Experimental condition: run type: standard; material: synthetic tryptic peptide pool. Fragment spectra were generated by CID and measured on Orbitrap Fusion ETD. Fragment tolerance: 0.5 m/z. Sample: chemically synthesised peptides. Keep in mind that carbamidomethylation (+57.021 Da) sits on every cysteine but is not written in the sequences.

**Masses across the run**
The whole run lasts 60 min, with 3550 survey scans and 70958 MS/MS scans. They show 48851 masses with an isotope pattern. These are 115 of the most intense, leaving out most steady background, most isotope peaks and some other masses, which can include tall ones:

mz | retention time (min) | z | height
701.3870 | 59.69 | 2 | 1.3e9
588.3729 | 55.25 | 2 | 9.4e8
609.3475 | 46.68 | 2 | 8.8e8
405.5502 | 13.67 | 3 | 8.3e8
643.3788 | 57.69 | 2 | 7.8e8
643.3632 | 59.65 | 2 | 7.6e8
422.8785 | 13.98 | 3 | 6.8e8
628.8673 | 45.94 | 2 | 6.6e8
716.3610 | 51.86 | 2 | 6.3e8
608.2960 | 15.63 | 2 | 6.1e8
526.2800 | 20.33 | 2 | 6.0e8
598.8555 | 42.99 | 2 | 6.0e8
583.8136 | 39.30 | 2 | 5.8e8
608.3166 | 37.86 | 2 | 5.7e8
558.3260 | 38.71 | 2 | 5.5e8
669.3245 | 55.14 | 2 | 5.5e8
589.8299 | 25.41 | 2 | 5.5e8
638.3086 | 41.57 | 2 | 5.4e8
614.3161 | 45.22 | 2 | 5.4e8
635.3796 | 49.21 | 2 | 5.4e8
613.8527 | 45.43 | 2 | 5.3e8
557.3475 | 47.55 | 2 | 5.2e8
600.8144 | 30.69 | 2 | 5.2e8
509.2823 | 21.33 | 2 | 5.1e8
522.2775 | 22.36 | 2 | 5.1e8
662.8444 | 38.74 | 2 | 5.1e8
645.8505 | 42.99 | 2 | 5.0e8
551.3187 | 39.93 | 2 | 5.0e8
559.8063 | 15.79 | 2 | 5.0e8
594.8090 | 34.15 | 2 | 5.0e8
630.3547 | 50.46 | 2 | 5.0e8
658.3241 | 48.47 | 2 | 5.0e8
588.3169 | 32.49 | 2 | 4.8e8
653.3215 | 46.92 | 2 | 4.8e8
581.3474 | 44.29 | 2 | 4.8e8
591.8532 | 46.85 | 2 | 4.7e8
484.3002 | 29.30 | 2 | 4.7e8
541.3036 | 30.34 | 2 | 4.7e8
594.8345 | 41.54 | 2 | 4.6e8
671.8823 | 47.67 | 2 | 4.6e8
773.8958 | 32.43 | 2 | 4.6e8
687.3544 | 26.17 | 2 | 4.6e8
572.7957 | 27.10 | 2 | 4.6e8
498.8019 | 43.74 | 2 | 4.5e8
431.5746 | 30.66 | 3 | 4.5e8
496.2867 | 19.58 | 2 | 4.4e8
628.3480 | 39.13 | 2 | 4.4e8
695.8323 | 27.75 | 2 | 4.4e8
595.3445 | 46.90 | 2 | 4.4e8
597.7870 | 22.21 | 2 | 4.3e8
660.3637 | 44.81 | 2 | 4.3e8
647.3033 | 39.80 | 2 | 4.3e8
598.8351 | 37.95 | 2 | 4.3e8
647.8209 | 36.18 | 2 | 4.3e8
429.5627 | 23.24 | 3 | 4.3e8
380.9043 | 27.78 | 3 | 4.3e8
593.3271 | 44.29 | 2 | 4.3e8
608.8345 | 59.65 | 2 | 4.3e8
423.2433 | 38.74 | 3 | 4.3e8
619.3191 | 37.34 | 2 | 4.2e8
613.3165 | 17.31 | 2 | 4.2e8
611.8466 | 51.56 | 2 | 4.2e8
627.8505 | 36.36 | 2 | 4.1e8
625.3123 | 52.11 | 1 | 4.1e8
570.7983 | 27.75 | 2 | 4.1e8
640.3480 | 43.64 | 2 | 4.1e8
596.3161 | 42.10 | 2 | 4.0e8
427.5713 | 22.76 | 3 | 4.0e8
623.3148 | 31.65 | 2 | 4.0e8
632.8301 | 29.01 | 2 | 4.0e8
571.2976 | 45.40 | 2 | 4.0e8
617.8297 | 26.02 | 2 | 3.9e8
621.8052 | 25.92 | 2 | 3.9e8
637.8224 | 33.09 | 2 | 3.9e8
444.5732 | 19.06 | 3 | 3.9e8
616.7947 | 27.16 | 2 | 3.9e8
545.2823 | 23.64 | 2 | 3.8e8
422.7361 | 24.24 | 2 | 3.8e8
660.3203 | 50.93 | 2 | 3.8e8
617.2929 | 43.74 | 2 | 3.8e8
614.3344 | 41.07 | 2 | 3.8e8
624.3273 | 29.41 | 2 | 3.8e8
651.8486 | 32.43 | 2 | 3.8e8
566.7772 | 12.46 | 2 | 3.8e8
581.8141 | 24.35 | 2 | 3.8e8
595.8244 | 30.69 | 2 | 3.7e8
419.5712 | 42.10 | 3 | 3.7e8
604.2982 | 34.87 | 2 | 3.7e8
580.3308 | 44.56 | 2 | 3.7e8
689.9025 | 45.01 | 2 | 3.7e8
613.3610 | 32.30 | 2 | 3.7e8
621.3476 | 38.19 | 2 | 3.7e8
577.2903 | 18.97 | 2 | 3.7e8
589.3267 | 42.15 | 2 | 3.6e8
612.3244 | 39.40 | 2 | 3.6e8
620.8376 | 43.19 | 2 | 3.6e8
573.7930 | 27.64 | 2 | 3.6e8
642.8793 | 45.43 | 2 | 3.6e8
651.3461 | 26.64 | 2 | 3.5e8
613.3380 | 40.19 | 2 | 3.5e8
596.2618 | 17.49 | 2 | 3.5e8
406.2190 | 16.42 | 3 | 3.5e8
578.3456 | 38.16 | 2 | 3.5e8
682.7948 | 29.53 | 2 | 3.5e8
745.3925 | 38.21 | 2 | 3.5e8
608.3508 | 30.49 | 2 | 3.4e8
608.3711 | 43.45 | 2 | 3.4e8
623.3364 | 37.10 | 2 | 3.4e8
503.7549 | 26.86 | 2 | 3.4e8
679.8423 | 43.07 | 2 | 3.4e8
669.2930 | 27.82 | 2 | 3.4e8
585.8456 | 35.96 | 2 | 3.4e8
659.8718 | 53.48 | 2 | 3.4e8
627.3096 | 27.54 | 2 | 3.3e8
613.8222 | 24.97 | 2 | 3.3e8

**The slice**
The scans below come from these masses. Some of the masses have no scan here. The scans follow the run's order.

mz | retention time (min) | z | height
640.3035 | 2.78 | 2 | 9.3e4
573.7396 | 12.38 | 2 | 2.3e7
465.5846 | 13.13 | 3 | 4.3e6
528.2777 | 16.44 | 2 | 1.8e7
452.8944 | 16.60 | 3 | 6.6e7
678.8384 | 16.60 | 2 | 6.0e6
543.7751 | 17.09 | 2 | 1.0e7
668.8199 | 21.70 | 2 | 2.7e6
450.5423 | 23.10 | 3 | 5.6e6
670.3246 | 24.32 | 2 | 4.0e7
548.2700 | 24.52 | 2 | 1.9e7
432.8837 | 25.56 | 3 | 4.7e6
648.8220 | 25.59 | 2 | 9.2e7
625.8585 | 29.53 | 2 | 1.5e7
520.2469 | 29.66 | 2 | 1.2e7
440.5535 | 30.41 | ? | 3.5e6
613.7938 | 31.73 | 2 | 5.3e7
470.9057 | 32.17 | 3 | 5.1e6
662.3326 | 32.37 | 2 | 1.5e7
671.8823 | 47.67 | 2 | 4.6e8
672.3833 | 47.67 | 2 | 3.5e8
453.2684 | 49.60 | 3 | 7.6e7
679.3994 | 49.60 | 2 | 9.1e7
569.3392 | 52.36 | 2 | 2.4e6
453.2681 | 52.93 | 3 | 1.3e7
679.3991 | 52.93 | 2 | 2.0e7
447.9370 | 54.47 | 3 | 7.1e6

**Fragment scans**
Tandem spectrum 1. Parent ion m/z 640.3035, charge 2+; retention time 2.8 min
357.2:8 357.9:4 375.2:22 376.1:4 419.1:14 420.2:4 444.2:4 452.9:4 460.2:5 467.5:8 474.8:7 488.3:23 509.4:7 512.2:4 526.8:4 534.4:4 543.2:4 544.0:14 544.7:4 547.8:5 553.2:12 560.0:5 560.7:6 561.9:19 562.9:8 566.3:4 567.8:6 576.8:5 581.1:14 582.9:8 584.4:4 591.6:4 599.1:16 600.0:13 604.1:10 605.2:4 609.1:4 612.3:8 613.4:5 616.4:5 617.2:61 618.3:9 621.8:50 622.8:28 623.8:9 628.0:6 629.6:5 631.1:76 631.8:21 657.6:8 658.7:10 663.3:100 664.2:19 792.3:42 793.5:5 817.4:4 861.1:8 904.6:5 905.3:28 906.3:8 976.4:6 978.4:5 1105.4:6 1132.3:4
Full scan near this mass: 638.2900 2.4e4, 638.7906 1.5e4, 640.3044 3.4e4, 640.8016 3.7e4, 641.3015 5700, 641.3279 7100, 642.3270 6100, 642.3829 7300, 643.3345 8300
Identified fragments: 663.3 (y5); 631.1 (parent-H2O^2); 617.2 (b6); 792.3 (y6); 905.3 (y7); 488.3 (b5); 375.2 (b4); 664.2 (y5 M+1); 419.1 (y3); 553.2 (y9^2); 618.3 (b6 M+1); 357.2 (b4-H2O); 906.3 (y7 M+1); 976.4 (y8); 793.5 (y6 M+1); 420.2 (y3 M+1); 376.1 (b4 M+1); 566.3 (y4)
Assignment: SSEALEPM[+15.9949]PFR
Est. probability: 99%

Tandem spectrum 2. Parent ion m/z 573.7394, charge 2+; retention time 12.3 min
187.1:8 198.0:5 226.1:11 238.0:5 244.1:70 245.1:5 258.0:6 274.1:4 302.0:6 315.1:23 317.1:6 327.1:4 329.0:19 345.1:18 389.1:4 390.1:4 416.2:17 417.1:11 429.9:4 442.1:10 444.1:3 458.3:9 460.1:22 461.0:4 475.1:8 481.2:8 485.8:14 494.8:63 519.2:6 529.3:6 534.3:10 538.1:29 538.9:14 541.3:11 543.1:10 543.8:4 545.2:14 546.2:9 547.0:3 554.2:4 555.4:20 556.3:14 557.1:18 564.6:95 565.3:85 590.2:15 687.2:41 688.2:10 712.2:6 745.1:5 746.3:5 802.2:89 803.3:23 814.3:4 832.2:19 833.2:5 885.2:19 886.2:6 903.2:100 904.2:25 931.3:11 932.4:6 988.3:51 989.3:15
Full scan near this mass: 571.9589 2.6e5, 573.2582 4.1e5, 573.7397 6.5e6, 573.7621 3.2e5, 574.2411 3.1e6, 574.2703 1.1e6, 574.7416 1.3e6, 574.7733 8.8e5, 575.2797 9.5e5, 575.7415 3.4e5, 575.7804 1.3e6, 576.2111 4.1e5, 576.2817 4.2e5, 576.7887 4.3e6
Identified fragments: 903.2 (b9); 564.6 (parent-H2O^2); 802.2 (y7); 244.1 (y2); 494.8 (y9^2); 988.3 (y9); 687.2 (y6); 538.1 (y10^2); 904.2 (b9 M+1); 803.3 (y7 M+1); 315.1 (y3); 460.1 (b5); 832.2 (b8); 885.2 (b9-H2O); 345.1 (b4); 557.1 (b6-H2O); 989.3 (y9 M+1); 485.8 (y9-H2O^2); 226.1 (y2-H2O); 931.3 (y8); 688.2 (y6 M+1); 442.1 (b5-H2O); 475.1 (y4); 886.2 (b9-H2O M+1); 932.4 (y8 M+1); 317.1 (a4); 198.0 (b3-H2O); 833.2 (b8 M+1); 327.1 (b4-H2O); 814.3 (b8-H2O); 461.0 (b5 M+1); 554.2 (y5-H2O)
Assignment: ASGEDDPCAPK
Est. probability: 99%

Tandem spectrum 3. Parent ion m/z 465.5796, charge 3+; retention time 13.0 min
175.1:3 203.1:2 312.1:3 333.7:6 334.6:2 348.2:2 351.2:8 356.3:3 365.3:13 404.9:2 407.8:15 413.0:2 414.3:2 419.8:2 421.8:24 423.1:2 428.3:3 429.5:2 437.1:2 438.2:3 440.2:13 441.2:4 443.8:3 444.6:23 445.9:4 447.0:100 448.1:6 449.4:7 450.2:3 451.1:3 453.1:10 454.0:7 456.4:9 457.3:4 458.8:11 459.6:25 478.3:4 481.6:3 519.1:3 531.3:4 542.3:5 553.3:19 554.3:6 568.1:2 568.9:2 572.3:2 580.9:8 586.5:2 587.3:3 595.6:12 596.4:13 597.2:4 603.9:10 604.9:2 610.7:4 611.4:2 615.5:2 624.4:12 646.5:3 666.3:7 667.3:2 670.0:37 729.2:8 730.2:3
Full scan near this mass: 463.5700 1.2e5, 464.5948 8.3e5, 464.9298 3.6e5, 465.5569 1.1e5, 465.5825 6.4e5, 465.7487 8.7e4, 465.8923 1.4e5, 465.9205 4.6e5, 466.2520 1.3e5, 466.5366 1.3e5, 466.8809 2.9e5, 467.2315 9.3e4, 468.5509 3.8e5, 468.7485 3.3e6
Identified fragments: 459.6 (parent-H2O^3); 421.8 (b7^2); 553.3 (y4); 440.2 (y3); 365.3 (b6^2); 624.4 (y10-H2O^2); 453.1 (b4-H2O); 729.2 (b6); 666.3 (y5); 554.3 (y4 M+1); 333.7 (y5^2); 441.2 (y3 M+1); 175.1 (y1); 730.2 (b6 M+1); 312.1 (y2); 667.3 (y5 M+1)
Assignment: EDILEELLQHR
Est. probability: 95%

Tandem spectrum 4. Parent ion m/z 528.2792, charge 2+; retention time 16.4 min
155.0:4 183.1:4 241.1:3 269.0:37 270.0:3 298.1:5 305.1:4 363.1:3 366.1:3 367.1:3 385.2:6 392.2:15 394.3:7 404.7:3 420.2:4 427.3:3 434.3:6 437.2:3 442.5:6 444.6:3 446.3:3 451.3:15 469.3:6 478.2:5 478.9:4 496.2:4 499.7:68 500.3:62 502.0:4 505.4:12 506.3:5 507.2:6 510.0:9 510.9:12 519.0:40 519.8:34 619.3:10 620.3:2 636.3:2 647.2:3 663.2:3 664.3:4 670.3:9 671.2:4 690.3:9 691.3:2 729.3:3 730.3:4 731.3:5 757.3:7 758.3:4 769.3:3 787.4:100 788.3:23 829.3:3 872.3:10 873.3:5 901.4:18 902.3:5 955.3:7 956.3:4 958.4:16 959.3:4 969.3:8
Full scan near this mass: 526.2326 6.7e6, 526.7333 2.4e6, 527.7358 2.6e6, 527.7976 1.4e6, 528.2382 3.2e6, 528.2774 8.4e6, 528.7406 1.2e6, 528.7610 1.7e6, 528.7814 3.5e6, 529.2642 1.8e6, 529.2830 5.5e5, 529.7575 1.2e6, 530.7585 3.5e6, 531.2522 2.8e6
Identified fragments: 787.4 (y8); 519.0 (parent-H2O^2); 269.0 (b3); 788.3 (y8 M+1); 901.4 (y9); 958.4 (y10); 392.2 (y4); 451.3 (y9^2); 505.4 (y5); 619.3 (y6); 690.3 (y7); 506.3 (y5 M+1); 902.3 (y9 M+1); 155.0 (b2); 420.2 (b5-NH3); 959.3 (y10 M+1); 664.3 (b7); 305.1 (y3); 769.3 (y8-H2O); 241.1 (a3); 437.2 (b5); 647.2 (b7-NH3); 366.1 (b4); 620.3 (y6 M+1); 636.3 (a7); 691.3 (y7 M+1)
Assignment: PGNPANLSGTK
Est. probability: 99%

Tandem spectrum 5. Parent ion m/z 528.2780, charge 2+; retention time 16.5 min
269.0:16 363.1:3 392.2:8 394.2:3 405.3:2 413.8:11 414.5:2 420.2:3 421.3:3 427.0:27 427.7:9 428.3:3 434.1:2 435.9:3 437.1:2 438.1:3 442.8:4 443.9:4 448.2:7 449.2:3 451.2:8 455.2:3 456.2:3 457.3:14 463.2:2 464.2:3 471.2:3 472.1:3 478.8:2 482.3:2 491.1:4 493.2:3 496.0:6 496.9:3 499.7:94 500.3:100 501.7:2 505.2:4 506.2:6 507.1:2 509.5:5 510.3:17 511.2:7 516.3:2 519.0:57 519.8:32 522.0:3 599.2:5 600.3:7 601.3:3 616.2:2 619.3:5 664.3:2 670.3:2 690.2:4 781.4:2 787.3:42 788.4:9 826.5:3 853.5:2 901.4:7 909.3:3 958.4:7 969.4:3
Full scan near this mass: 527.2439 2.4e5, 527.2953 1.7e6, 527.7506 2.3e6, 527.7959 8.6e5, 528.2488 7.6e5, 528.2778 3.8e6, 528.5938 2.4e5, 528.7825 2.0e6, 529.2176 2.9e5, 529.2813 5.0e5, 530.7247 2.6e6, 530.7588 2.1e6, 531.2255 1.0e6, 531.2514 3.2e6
The same precursor as scan 4 and at about the same time. The peaks in common include that scan's y4, y5, y6, y7, y8, y9, y9^2 and y10.
Identified fragments: 519.0 (parent-H2O^2); 787.3 (y8); 269.0 (b3); 788.4 (y8 M+1); 451.2 (y9^2); 392.2 (y4); 958.4 (y10); 901.4 (y9); 619.3 (y6); 690.2 (y7); 505.2 (y5); 909.3 (b10); 664.3 (b7)
Assignment: PGNPANLSGTK
Est. probability: 99%

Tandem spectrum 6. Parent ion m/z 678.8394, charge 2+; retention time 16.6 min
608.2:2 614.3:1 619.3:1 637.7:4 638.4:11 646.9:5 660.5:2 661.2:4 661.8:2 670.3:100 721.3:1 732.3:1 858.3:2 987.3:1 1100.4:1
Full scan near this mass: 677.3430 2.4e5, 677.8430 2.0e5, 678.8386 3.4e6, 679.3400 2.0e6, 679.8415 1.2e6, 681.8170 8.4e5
Identified fragments: 858.3 (y7); 732.3 (b6-NH3)
Assignment: QQLEHIM[+15.9949]ATNR
Est. probability: 99%

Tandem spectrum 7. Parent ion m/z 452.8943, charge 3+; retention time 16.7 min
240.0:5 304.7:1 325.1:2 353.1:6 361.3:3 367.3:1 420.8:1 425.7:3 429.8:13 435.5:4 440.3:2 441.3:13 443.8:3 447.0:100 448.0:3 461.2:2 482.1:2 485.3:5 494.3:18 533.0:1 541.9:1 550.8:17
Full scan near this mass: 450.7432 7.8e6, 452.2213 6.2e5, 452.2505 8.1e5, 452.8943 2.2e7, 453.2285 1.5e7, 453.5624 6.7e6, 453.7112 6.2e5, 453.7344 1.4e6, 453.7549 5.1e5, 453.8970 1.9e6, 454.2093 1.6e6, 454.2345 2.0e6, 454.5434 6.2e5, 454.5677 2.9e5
Identified fragments: 447.0 (parent-H2O^3); 494.3 (y8^2); 550.8 (y9^2); 429.8 (y7^2); 485.3 (y8-H2O^2); 240.0 (b2-NH3); 361.3 (y6^2)
Assignment: QQLEHIM[+15.9949]ATNR
Est. probability: 99%

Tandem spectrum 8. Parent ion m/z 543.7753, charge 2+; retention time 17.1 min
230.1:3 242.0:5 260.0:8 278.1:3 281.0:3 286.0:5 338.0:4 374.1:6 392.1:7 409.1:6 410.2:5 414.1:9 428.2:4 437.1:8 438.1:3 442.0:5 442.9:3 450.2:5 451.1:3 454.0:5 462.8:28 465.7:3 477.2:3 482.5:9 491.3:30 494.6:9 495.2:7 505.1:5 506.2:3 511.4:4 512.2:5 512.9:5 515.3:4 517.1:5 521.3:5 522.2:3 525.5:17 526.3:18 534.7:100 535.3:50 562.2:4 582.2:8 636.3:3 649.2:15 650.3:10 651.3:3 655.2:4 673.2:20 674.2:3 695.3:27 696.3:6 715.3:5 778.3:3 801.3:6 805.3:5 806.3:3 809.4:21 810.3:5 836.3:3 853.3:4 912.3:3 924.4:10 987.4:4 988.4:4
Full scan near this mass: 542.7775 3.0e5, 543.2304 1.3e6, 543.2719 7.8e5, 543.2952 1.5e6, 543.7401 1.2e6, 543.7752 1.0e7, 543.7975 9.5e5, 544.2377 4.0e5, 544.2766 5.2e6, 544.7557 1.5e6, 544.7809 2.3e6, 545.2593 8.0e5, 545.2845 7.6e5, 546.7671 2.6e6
Identified fragments: 534.7 (parent-H2O^2); 491.3 (b10^2); 462.8 (b9^2); 695.3 (b7); 809.4 (b8); 673.2 (y7); 924.4 (b9); 494.6 (y10^2); 414.1 (b4); 582.2 (b6); 260.0 (y3-H2O); 392.1 (y4); 696.3 (b7 M+1); 801.3 (y8); 374.1 (y4-H2O); 286.0 (b3); 505.1 (y5); 810.3 (b8 M+1); 511.4 (b5); 655.2 (y7-H2O); 987.4 (y10); 674.2 (y7 M+1); 278.1 (y3); 912.3 (y9-H2O)
Assignment: VGEKPALNDGS
Est. probability: 99%

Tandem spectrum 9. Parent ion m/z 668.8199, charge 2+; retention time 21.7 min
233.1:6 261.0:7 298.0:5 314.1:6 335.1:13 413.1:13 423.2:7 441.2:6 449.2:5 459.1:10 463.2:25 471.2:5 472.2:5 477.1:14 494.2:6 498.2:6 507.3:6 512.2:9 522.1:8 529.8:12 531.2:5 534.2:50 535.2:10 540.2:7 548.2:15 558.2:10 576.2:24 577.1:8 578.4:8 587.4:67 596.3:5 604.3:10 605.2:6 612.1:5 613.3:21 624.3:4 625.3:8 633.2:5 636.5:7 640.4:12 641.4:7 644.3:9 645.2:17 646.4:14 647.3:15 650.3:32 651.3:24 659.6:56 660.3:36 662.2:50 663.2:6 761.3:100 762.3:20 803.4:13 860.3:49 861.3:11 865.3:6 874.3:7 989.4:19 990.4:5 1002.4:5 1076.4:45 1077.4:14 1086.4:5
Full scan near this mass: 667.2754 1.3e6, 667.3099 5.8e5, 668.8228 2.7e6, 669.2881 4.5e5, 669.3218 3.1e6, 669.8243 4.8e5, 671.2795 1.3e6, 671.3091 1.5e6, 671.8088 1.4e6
Identified fragments: 761.3 (y6); 587.4 (y10^2); 659.6 (parent-H2O^2); 534.2 (y4); 662.2 (y5); 860.3 (y7); 1076.4 (y9); 463.2 (y3); 576.2 (b5); 762.3 (y6 M+1); 989.4 (y8); 645.2 (y5-NH3); 548.2 (a5); 1077.4 (y9 M+1); 477.1 (b4); 803.4 (b7); 335.1 (y2); 529.8 (y9-H2O^2); 861.3 (y7 M+1); 459.1 (b4-H2O); 535.2 (y4 M+1); 558.2 (b5-H2O); 577.1 (b5 M+1); 874.3 (b8); 261.0 (b2); 233.1 (a2); 663.2 (y5 M+1); 1002.4 (b9); 990.4 (y8 M+1); 449.2 (a4)
Assignment: YPSEVVQAQCR
Est. probability: 99%

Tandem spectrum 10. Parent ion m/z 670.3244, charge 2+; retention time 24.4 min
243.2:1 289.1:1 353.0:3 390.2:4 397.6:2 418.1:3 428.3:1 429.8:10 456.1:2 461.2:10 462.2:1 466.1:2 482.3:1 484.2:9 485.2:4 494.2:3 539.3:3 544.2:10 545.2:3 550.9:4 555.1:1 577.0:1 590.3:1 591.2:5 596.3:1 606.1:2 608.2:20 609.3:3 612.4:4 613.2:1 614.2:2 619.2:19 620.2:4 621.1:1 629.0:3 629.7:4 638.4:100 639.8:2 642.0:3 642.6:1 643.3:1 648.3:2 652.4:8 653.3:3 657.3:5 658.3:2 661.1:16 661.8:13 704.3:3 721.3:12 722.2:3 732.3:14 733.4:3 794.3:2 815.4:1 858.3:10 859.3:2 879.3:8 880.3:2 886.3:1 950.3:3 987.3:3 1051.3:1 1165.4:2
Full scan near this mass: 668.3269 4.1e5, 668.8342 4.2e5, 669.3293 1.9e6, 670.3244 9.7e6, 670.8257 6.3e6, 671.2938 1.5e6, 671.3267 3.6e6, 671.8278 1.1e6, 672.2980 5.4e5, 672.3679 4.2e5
Against scan 7, the neutral mass is about 17.03 Da lighter. Shared peaks include that scan's y7^2, y8^2 and y9^2.
Identified fragments: 608.2 (y5); 619.2 (b5); 661.1 (parent-H2O^2); 732.3 (b6); 721.3 (y6); 858.3 (y7); 429.8 (y7^2); 461.2 (y4); 879.3 (b7); 550.9 (y9^2); 620.2 (b5 M+1); 390.2 (y3); 950.3 (b8); 353.0 (b3); 733.4 (b6 M+1); 494.2 (y8^2); 987.3 (y8); 722.2 (y6 M+1); 609.3 (y5 M+1); 859.3 (y7 M+1); 880.3 (b7 M+1); 462.2 (y4 M+1); 289.1 (y2)
Assignment: [-17.0265]-QQLEHIM[+15.9949]ATNR
Est. probability: 99%

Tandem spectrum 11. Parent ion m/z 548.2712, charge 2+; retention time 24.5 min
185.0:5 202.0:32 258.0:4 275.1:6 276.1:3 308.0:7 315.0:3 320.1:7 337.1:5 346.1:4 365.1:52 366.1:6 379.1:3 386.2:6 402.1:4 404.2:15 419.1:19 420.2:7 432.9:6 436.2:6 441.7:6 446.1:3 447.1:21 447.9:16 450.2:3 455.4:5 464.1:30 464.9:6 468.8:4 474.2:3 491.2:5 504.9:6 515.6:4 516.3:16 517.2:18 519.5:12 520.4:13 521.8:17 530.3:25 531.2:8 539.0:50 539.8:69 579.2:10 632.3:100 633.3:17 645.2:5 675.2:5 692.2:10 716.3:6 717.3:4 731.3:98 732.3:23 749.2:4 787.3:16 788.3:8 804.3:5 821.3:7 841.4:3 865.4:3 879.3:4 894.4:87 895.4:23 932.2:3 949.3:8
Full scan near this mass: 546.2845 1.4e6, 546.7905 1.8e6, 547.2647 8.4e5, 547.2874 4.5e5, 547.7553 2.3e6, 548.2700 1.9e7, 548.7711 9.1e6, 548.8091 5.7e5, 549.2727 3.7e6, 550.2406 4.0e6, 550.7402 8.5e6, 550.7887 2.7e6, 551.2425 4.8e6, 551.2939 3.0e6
Identified fragments: 632.3 (y5); 731.3 (y6); 894.4 (y7); 365.1 (b3); 539.0 (parent-H2O^2); 202.0 (b2); 464.1 (b4); 895.4 (y7 M+1); 732.3 (y6 M+1); 447.1 (b4-NH3); 517.2 (y4); 633.3 (y5 M+1); 404.2 (y3); 692.2 (b6); 579.2 (b5); 949.3 (b8); 821.3 (b7); 386.2 (y3-H2O); 275.1 (y2); 436.2 (a4); 366.1 (b3 M+1); 675.2 (b6-NH3); 337.1 (a3); 804.3 (b7-NH3); 185.0 (b2-NH3); 258.0 (y2-NH3); 932.2 (b8-NH3); 446.1 (b4-H2O)
Assignment: SNYVDLEQK
Est. probability: 99%

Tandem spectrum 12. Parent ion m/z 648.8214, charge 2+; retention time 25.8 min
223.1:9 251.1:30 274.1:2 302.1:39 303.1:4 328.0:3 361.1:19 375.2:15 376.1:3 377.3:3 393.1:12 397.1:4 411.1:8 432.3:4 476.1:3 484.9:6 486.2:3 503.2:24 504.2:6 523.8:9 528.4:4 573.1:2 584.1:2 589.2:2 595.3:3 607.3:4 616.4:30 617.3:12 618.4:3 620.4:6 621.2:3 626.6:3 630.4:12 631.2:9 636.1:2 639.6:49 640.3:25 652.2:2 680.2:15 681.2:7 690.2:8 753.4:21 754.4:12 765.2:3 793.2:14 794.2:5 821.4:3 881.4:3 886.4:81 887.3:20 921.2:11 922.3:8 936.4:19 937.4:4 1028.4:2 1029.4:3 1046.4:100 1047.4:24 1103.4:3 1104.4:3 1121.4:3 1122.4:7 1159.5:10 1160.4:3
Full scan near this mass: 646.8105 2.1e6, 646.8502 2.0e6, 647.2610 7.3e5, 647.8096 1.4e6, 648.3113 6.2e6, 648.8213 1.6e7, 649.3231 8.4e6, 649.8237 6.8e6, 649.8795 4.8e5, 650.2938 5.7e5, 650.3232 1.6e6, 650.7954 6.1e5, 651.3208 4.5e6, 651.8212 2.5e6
Identified fragments: 1046.4 (y9); 886.4 (y8); 639.6 (parent-H2O^2); 251.1 (b2); 1047.4 (y9 M+1); 887.3 (y8 M+1); 936.4 (b8); 361.1 (y3); 393.1 (b3-H2O); 1159.5 (y10); 223.1 (a2); 523.8 (y9^2); 411.1 (b3); 1122.4 (b10); 937.4 (b8 M+1); 607.3 (b5); 1104.4 (b10-H2O); 1029.4 (y9-NH3); 476.1 (y4); 821.4 (b7); 1160.4 (y10 M+1); 1028.4 (y9-H2O)
Assignment: HLCPVTLDGER
Est. probability: 99%

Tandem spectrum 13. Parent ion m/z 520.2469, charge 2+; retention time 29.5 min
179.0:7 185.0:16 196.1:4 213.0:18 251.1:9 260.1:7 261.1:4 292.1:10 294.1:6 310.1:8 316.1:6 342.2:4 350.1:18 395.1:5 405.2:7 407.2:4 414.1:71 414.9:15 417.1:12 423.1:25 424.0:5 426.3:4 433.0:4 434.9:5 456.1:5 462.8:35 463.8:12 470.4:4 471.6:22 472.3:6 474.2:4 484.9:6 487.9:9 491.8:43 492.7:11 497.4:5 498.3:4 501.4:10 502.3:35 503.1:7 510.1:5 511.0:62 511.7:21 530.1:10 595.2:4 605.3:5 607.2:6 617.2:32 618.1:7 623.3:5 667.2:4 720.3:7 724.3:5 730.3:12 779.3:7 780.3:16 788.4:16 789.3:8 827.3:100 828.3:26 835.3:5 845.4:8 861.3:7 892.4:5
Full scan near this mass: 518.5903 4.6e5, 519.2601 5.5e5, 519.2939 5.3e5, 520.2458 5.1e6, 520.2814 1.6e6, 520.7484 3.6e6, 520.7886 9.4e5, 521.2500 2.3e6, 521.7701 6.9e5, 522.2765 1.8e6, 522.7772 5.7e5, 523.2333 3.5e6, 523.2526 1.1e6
Identified fragments: 827.3 (y7); 414.1 (y7^2); 511.0 (parent-H2O^2); 462.8 (y8^2); 617.2 (y5); 828.3 (y7 M+1); 423.1 (b4); 213.0 (b2); 185.0 (a2); 417.1 (y3); 730.3 (y6); 292.1 (b3-H2O); 530.1 (y4); 310.1 (b3); 861.3 (b8); 618.1 (y5 M+1); 179.0 (y1); 316.1 (y2); 724.3 (b7); 605.3 (b6-H2O); 510.1 (b5); 395.1 (a4); 623.3 (b6); 424.0 (b4 M+1); 595.2 (a6)
Assignment: DPPLSITHC
Est. probability: 99%

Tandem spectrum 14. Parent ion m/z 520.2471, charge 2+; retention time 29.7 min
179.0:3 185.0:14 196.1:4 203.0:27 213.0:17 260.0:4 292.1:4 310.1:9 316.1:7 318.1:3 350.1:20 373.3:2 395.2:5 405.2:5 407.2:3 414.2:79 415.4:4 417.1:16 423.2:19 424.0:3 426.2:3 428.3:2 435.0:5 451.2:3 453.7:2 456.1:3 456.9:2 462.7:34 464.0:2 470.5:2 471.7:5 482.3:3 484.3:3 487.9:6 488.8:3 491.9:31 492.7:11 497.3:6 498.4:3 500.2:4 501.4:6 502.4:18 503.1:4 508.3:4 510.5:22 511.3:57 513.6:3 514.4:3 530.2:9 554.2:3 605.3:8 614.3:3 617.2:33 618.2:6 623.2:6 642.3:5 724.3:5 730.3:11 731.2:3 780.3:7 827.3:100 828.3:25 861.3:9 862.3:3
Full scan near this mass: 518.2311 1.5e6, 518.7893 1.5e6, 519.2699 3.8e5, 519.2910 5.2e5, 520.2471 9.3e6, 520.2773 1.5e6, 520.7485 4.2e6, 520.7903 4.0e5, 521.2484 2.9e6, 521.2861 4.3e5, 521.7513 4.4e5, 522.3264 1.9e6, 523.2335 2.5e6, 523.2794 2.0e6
The same precursor as scan 13 and at about the same time. Shared peaks include scan 13's y2, y3, y4, y5, y6, y7, y7^2 and y8^2.
Identified fragments: 827.3 (y7); 414.2 (y7^2); 511.3 (parent-H2O^2); 462.7 (y8^2); 617.2 (y5); 828.3 (y7 M+1); 423.2 (b4); 213.0 (b2); 417.1 (y3); 185.0 (a2); 730.3 (y6); 310.1 (b3); 530.2 (y4); 861.3 (b8); 605.3 (b6-H2O); 316.1 (y2); 618.2 (y5 M+1); 623.2 (b6); 724.3 (b7); 405.2 (b4-H2O); 292.1 (b3-H2O); 424.0 (b4 M+1); 179.0 (y1); 862.3 (b8 M+1); 731.2 (y6 M+1)
Assignment: DPPLSITHC
Est. probability: 99%

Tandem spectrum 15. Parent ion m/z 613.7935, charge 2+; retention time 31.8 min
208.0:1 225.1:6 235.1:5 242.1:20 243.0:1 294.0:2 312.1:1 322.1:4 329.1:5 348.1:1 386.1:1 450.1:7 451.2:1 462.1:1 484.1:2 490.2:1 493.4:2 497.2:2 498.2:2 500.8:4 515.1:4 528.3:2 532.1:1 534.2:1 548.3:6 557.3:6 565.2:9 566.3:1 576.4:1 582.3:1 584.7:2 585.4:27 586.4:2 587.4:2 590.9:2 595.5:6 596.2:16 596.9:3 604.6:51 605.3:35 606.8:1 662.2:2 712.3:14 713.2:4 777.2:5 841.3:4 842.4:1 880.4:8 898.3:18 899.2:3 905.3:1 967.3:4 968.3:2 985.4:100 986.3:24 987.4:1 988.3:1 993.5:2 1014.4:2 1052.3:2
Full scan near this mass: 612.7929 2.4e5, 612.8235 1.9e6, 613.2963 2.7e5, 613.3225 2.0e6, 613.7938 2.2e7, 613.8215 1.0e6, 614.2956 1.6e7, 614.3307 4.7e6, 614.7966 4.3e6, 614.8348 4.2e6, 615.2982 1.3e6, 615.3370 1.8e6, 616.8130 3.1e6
Identified fragments: 985.4 (y8); 604.6 (parent-H2O^2); 986.3 (y8 M+1); 242.1 (b2); 898.3 (y7); 712.3 (y5); 565.2 (y4); 880.4 (y7-H2O); 450.1 (y3); 557.3 (y9^2); 225.1 (b2-NH3); 329.1 (b3); 777.2 (b7); 515.1 (b5); 967.3 (y8-H2O); 322.1 (y2); 841.3 (y6); 713.2 (y5 M+1); 899.2 (y7 M+1); 1052.3 (b9); 662.2 (b6); 905.3 (b8); 566.3 (y4 M+1); 842.4 (y6 M+1); 451.2 (y3 M+1)
Assignment: LQSGEFDQFR
Est. probability: 99%

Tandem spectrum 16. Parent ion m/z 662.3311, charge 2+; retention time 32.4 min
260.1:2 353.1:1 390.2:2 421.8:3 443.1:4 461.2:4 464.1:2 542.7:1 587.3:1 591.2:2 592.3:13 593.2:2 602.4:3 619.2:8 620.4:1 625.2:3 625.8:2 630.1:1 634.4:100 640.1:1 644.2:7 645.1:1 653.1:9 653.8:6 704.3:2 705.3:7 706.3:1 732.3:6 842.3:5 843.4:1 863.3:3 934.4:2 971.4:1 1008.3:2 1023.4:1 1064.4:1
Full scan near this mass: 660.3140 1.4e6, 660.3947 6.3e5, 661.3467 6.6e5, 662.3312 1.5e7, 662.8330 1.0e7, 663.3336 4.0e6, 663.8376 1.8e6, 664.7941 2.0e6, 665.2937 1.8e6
Compared with scan 10, the neutral mass is about 15.99 Da lighter. Shared peaks include that scan's b5, b6, y3 and y4. Moved by the same mass: scan 10's b7 to 863.3, b8 to 934.4, y5 to 592.3, y6 to 705.3, y7 to 842.3.
Identified fragments: 592.3 (y5); 653.1 (parent-H2O^2); 619.2 (b5); 705.3 (y6); 732.3 (b6); 842.3 (y7); 461.2 (y4); 443.1 (y4-H2O); 421.8 (y7^2); 863.3 (b7); 593.2 (y5 M+1); 934.4 (b8); 390.2 (y3); 706.3 (y6 M+1); 620.4 (b5 M+1); 843.4 (y7 M+1)
Assignment: [-17.0265]-QQLEHIMATNR
Est. probability: 90%

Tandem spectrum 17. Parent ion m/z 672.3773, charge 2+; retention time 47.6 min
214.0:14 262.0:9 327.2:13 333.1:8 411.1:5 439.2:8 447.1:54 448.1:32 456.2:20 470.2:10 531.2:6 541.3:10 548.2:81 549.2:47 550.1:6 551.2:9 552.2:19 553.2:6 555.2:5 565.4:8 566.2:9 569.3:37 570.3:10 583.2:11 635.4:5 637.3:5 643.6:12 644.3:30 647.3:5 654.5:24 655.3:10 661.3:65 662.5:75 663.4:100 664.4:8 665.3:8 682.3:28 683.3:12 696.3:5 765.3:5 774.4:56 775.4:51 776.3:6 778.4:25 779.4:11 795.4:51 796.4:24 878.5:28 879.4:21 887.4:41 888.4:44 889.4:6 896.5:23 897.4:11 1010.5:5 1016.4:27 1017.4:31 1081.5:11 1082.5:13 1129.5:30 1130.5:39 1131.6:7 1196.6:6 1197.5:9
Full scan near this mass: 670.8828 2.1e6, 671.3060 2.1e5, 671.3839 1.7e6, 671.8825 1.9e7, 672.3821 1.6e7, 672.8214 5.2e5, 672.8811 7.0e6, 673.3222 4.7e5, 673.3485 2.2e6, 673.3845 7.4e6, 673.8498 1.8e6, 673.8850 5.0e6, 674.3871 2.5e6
Identified fragments: 548.2 (y5); 662.5 (parent-H2O^2); 661.3 (y6); 774.4 (y7); 447.1 (y4); 795.4 (b7); 887.4 (y8); 569.3 (b5); 1129.5 (y10); 644.3 (y6-NH3); 682.3 (b6); 878.5 (b8-H2O); 1016.4 (y9); 778.4 (b7-NH3); 796.4 (b7 M+1); 896.5 (b8); 456.2 (b4); 552.2 (b5-NH3); 214.0 (b2); 327.2 (b3); 683.3 (b6 M+1); 897.4 (b8 M+1); 779.4 (b7-NH3 M+1); 1081.5 (b10); 570.3 (b5 M+1); 541.3 (a5); 262.0 (y2); 551.2 (b5-H2O); 665.3 (b6-NH3); 333.1 (y3); 439.2 (b4-NH3); 565.4 (y10^2); 553.2 (b5-NH3 M+1); 531.2 (y5-NH3); 1196.6 (b11); 1010.5 (b9)
Assignment: VNLELLLTNADK picked at isotope +1
Est. probability: 55%
Competing matches: VNLELLLTN[+0.9840]ADK (prob. 30%)

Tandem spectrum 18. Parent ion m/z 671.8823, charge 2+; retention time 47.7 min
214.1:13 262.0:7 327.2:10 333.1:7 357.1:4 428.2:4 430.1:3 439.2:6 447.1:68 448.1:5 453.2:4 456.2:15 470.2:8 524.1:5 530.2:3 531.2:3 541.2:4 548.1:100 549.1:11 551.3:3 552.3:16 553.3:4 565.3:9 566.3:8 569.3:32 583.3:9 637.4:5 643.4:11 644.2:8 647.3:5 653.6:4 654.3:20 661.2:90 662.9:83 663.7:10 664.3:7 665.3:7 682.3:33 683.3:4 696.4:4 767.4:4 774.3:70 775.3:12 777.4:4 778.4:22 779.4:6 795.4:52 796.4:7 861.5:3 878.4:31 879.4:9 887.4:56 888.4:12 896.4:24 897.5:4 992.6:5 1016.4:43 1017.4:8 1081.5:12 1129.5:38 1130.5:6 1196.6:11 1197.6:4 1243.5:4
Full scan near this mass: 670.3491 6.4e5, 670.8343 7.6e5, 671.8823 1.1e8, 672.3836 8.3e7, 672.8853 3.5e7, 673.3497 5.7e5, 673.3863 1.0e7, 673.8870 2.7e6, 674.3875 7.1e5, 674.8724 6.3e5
Identified fragments: 548.1 (y5); 661.2 (y6); 662.9 (parent-H2O^2); 774.3 (y7); 447.1 (y4); 887.4 (y8); 795.4 (b7); 1016.4 (y9); 1129.5 (y10); 682.3 (b6); 569.3 (b5); 878.4 (b8-H2O); 896.4 (b8); 778.4 (b7-NH3); 654.3 (a6); 552.3 (b5-NH3); 456.2 (b4); 214.1 (b2); 1081.5 (b10); 775.3 (y7 M+1); 888.4 (y8 M+1); 1196.6 (b11); 549.1 (y5 M+1); 327.2 (b3); 565.3 (y10^2); 1017.4 (y9 M+1); 796.4 (b7 M+1); 664.3 (b6-H2O); 333.1 (y3); 262.0 (y2); 1130.5 (y10 M+1); 439.2 (b4-NH3); 779.4 (b7-NH3 M+1); 448.1 (y4 M+1); 992.6 (b9-H2O); 767.4 (a7); 897.5 (b8 M+1); 683.3 (b6 M+1); 777.4 (b7-H2O); 428.2 (a4); 553.3 (b5-NH3 M+1); 541.2 (a5); 1197.6 (b11 M+1); 1243.5 (y11); 551.3 (b5-H2O); 430.1 (y4-NH3); 531.2 (y5-NH3); 530.2 (y5-H2O)
Assignment: VNLELLLTNADK
Est. probability: 99%

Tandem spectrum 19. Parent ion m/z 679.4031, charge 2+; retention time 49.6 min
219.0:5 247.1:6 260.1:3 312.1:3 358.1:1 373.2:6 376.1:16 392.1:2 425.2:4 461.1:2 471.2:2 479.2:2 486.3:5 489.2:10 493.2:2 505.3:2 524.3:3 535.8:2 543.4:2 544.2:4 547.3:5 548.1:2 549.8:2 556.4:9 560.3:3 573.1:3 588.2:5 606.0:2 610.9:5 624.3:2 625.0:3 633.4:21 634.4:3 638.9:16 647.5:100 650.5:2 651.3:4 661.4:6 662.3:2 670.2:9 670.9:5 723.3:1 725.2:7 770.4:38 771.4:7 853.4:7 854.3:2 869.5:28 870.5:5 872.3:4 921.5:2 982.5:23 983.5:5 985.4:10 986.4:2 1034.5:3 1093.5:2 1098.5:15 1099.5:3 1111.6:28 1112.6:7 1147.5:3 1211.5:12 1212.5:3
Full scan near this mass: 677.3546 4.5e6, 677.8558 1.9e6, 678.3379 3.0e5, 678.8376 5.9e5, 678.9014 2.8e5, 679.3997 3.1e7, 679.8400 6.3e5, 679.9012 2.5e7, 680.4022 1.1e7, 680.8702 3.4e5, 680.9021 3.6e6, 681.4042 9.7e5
Identified fragments: 770.4 (y6); 869.5 (y7); 1111.6 (y9); 982.5 (y8); 633.4 (y5); 376.1 (b3); 1098.5 (b9); 1211.5 (b10); 985.4 (b8); 489.2 (b4); 556.4 (y9^2); 670.2 (parent-H2O^2); 771.4 (y6 M+1); 1112.6 (y9 M+1); 725.2 (b6); 247.1 (b2); 373.2 (y3); 588.2 (b5); 486.3 (y4); 870.5 (y7 M+1); 219.0 (a2); 983.5 (y8 M+1); 872.3 (b7); 260.1 (y2); 1212.5 (b10 M+1); 1099.5 (b9 M+1); 634.4 (y5 M+1); 560.3 (a5); 471.2 (b4-H2O); 986.4 (b8 M+1); 461.1 (a4); 358.1 (b3-H2O)
Assignment: M[+15.9949]VELVHFLLLK
Est. probability: 90%

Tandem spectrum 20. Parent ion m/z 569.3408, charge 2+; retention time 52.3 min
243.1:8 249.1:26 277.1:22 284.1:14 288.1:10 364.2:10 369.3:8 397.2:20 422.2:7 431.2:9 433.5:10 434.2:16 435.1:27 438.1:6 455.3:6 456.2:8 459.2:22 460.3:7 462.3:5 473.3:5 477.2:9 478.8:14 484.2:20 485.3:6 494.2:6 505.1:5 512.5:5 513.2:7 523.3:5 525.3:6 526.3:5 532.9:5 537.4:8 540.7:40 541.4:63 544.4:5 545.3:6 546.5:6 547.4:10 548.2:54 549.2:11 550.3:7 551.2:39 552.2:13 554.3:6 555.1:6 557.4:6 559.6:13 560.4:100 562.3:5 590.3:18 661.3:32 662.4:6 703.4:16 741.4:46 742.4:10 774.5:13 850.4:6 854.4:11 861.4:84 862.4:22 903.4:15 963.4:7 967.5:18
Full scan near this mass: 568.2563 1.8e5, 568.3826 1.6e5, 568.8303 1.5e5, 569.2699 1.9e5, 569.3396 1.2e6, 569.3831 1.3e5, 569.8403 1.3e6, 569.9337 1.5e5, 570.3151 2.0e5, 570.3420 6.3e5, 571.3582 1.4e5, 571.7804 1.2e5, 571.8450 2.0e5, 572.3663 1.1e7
Identified fragments: 560.4 (parent-H2O^2); 861.4 (y7); 548.2 (y4); 661.3 (y5); 435.1 (y3); 249.1 (a2); 277.1 (b2); 459.2 (b4-H2O); 862.4 (y7 M+1); 590.3 (b5); 703.4 (b6); 774.5 (y6); 549.2 (y4 M+1); 288.1 (y2); 364.2 (b3); 477.2 (b4); 431.2 (y7^2); 460.3 (b4-H2O M+1); 963.4 (b8); 662.4 (y5 M+1); 850.4 (b7); 562.3 (a5)
Assignment: YLSLLLM[+15.9949]LR
Est. probability: 99%

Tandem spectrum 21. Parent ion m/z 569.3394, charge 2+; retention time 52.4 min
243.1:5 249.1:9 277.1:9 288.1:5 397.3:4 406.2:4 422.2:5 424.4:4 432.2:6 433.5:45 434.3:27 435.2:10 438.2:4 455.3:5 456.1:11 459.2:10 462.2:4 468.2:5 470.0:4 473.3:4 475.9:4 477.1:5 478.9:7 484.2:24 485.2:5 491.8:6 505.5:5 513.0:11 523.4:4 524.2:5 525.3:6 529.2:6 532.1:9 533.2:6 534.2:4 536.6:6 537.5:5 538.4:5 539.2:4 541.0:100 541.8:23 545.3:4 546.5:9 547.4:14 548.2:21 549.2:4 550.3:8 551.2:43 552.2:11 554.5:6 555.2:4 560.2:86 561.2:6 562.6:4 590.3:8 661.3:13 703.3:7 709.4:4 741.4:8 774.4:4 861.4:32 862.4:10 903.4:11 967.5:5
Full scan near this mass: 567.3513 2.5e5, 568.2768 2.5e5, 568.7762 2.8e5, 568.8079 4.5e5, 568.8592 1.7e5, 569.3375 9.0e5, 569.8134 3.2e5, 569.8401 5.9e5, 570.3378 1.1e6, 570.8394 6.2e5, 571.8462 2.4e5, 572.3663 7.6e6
Same precursor as scan 20 and at about the same time. Shared peaks include scan 20's b4, b5, b6, y2, y4, y5, y6 and y7.
Identified fragments: 560.2 (parent-H2O^2); 861.4 (y7); 548.2 (y4); 661.3 (y5); 459.2 (b4-H2O); 862.4 (y7 M+1); 249.1 (a2); 277.1 (b2); 590.3 (b5); 703.3 (b6); 477.1 (b4); 288.1 (y2); 549.2 (y4 M+1); 774.4 (y6)
Assignment: YLSLLLM[+15.9949]LR
Est. probability: 99%

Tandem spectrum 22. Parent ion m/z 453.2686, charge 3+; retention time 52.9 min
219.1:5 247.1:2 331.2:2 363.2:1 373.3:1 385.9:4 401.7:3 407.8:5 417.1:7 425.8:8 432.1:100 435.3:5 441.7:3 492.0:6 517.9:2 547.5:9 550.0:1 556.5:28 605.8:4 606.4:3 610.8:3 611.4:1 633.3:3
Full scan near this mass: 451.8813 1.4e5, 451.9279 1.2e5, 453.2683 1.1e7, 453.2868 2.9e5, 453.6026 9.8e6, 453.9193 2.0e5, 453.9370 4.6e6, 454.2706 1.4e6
Identified fragments: 556.5 (y9^2); 547.5 (y9-H2O^2); 492.0 (y8^2); 435.3 (y7^2); 219.1 (a2); 385.9 (y6^2); 605.8 (y10^2); 633.3 (y5)
Assignment: M[+15.9949]VELVHFLLLK
Est. probability: 99%

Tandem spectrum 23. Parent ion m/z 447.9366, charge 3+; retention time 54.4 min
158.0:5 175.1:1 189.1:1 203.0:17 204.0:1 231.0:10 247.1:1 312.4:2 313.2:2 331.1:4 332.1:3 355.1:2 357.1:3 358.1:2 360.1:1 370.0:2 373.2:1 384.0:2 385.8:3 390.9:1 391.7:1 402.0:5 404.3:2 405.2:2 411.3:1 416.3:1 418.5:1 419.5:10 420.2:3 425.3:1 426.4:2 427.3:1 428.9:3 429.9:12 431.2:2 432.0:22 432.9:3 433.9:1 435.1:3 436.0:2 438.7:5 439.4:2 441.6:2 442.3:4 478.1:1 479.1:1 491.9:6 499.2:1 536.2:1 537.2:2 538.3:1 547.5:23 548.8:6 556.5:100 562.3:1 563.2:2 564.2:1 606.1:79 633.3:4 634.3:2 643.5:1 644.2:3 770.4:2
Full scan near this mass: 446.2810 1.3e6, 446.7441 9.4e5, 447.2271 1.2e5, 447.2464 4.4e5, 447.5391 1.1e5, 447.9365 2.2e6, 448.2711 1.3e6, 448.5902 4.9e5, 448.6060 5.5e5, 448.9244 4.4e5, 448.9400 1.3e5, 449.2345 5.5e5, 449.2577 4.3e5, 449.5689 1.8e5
Relative to scan 22, this peptide measures about 16.00 Da lighter. The peaks in common include scan 22's y5, y6^2, y8^2, y9^2 and y10^2.
Identified fragments: 556.5 (y9^2); 606.1 (y10^2); 547.5 (y9-H2O^2); 203.0 (a2); 231.0 (b2); 491.9 (y8^2); 633.3 (y5); 385.8 (y6^2); 428.9 (b7^2); 634.3 (y5 M+1)
Assignment: MVELVHFLLLK
Est. probability: 99%

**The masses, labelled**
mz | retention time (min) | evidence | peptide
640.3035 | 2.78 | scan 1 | SSEALEPM[+15.9949]PFR
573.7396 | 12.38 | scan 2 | ASGEDDPCAPK
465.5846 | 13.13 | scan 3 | EDILEELLQHR
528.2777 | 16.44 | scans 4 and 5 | PGNPANLSGTK
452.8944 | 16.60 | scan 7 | QQLEHIM[+15.9949]ATNR
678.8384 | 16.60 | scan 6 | QQLEHIM[+15.9949]ATNR
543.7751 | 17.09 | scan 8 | VGEKPALNDGS
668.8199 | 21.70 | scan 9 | YPSEVVQAQCR
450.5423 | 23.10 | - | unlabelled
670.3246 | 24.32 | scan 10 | [-17.0265]-QQLEHIM[+15.9949]ATNR
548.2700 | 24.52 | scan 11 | SNYVDLEQK
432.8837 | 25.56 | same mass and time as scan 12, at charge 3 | HLCPVTLDGER
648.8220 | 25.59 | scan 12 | HLCPVTLDGER
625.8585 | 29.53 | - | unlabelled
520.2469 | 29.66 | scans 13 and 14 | DPPLSITHC
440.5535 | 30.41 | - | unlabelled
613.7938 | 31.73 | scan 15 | LQSGEFDQFR
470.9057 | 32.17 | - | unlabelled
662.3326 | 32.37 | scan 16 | [-17.0265]-QQLEHIMATNR
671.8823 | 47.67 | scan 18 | VNLELLLTNADK
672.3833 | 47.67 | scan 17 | VNLELLLTNADK picked at isotope +1 (uncertain)
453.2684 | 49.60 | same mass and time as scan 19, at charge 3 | M[+15.9949]VELVHFLLLK
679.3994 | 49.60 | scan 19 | M[+15.9949]VELVHFLLLK
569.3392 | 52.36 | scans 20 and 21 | YLSLLLM[+15.9949]LR
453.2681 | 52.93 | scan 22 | M[+15.9949]VELVHFLLLK
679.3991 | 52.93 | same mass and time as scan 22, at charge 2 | M[+15.9949]VELVHFLLLK
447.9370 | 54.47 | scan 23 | MVELVHFLLLK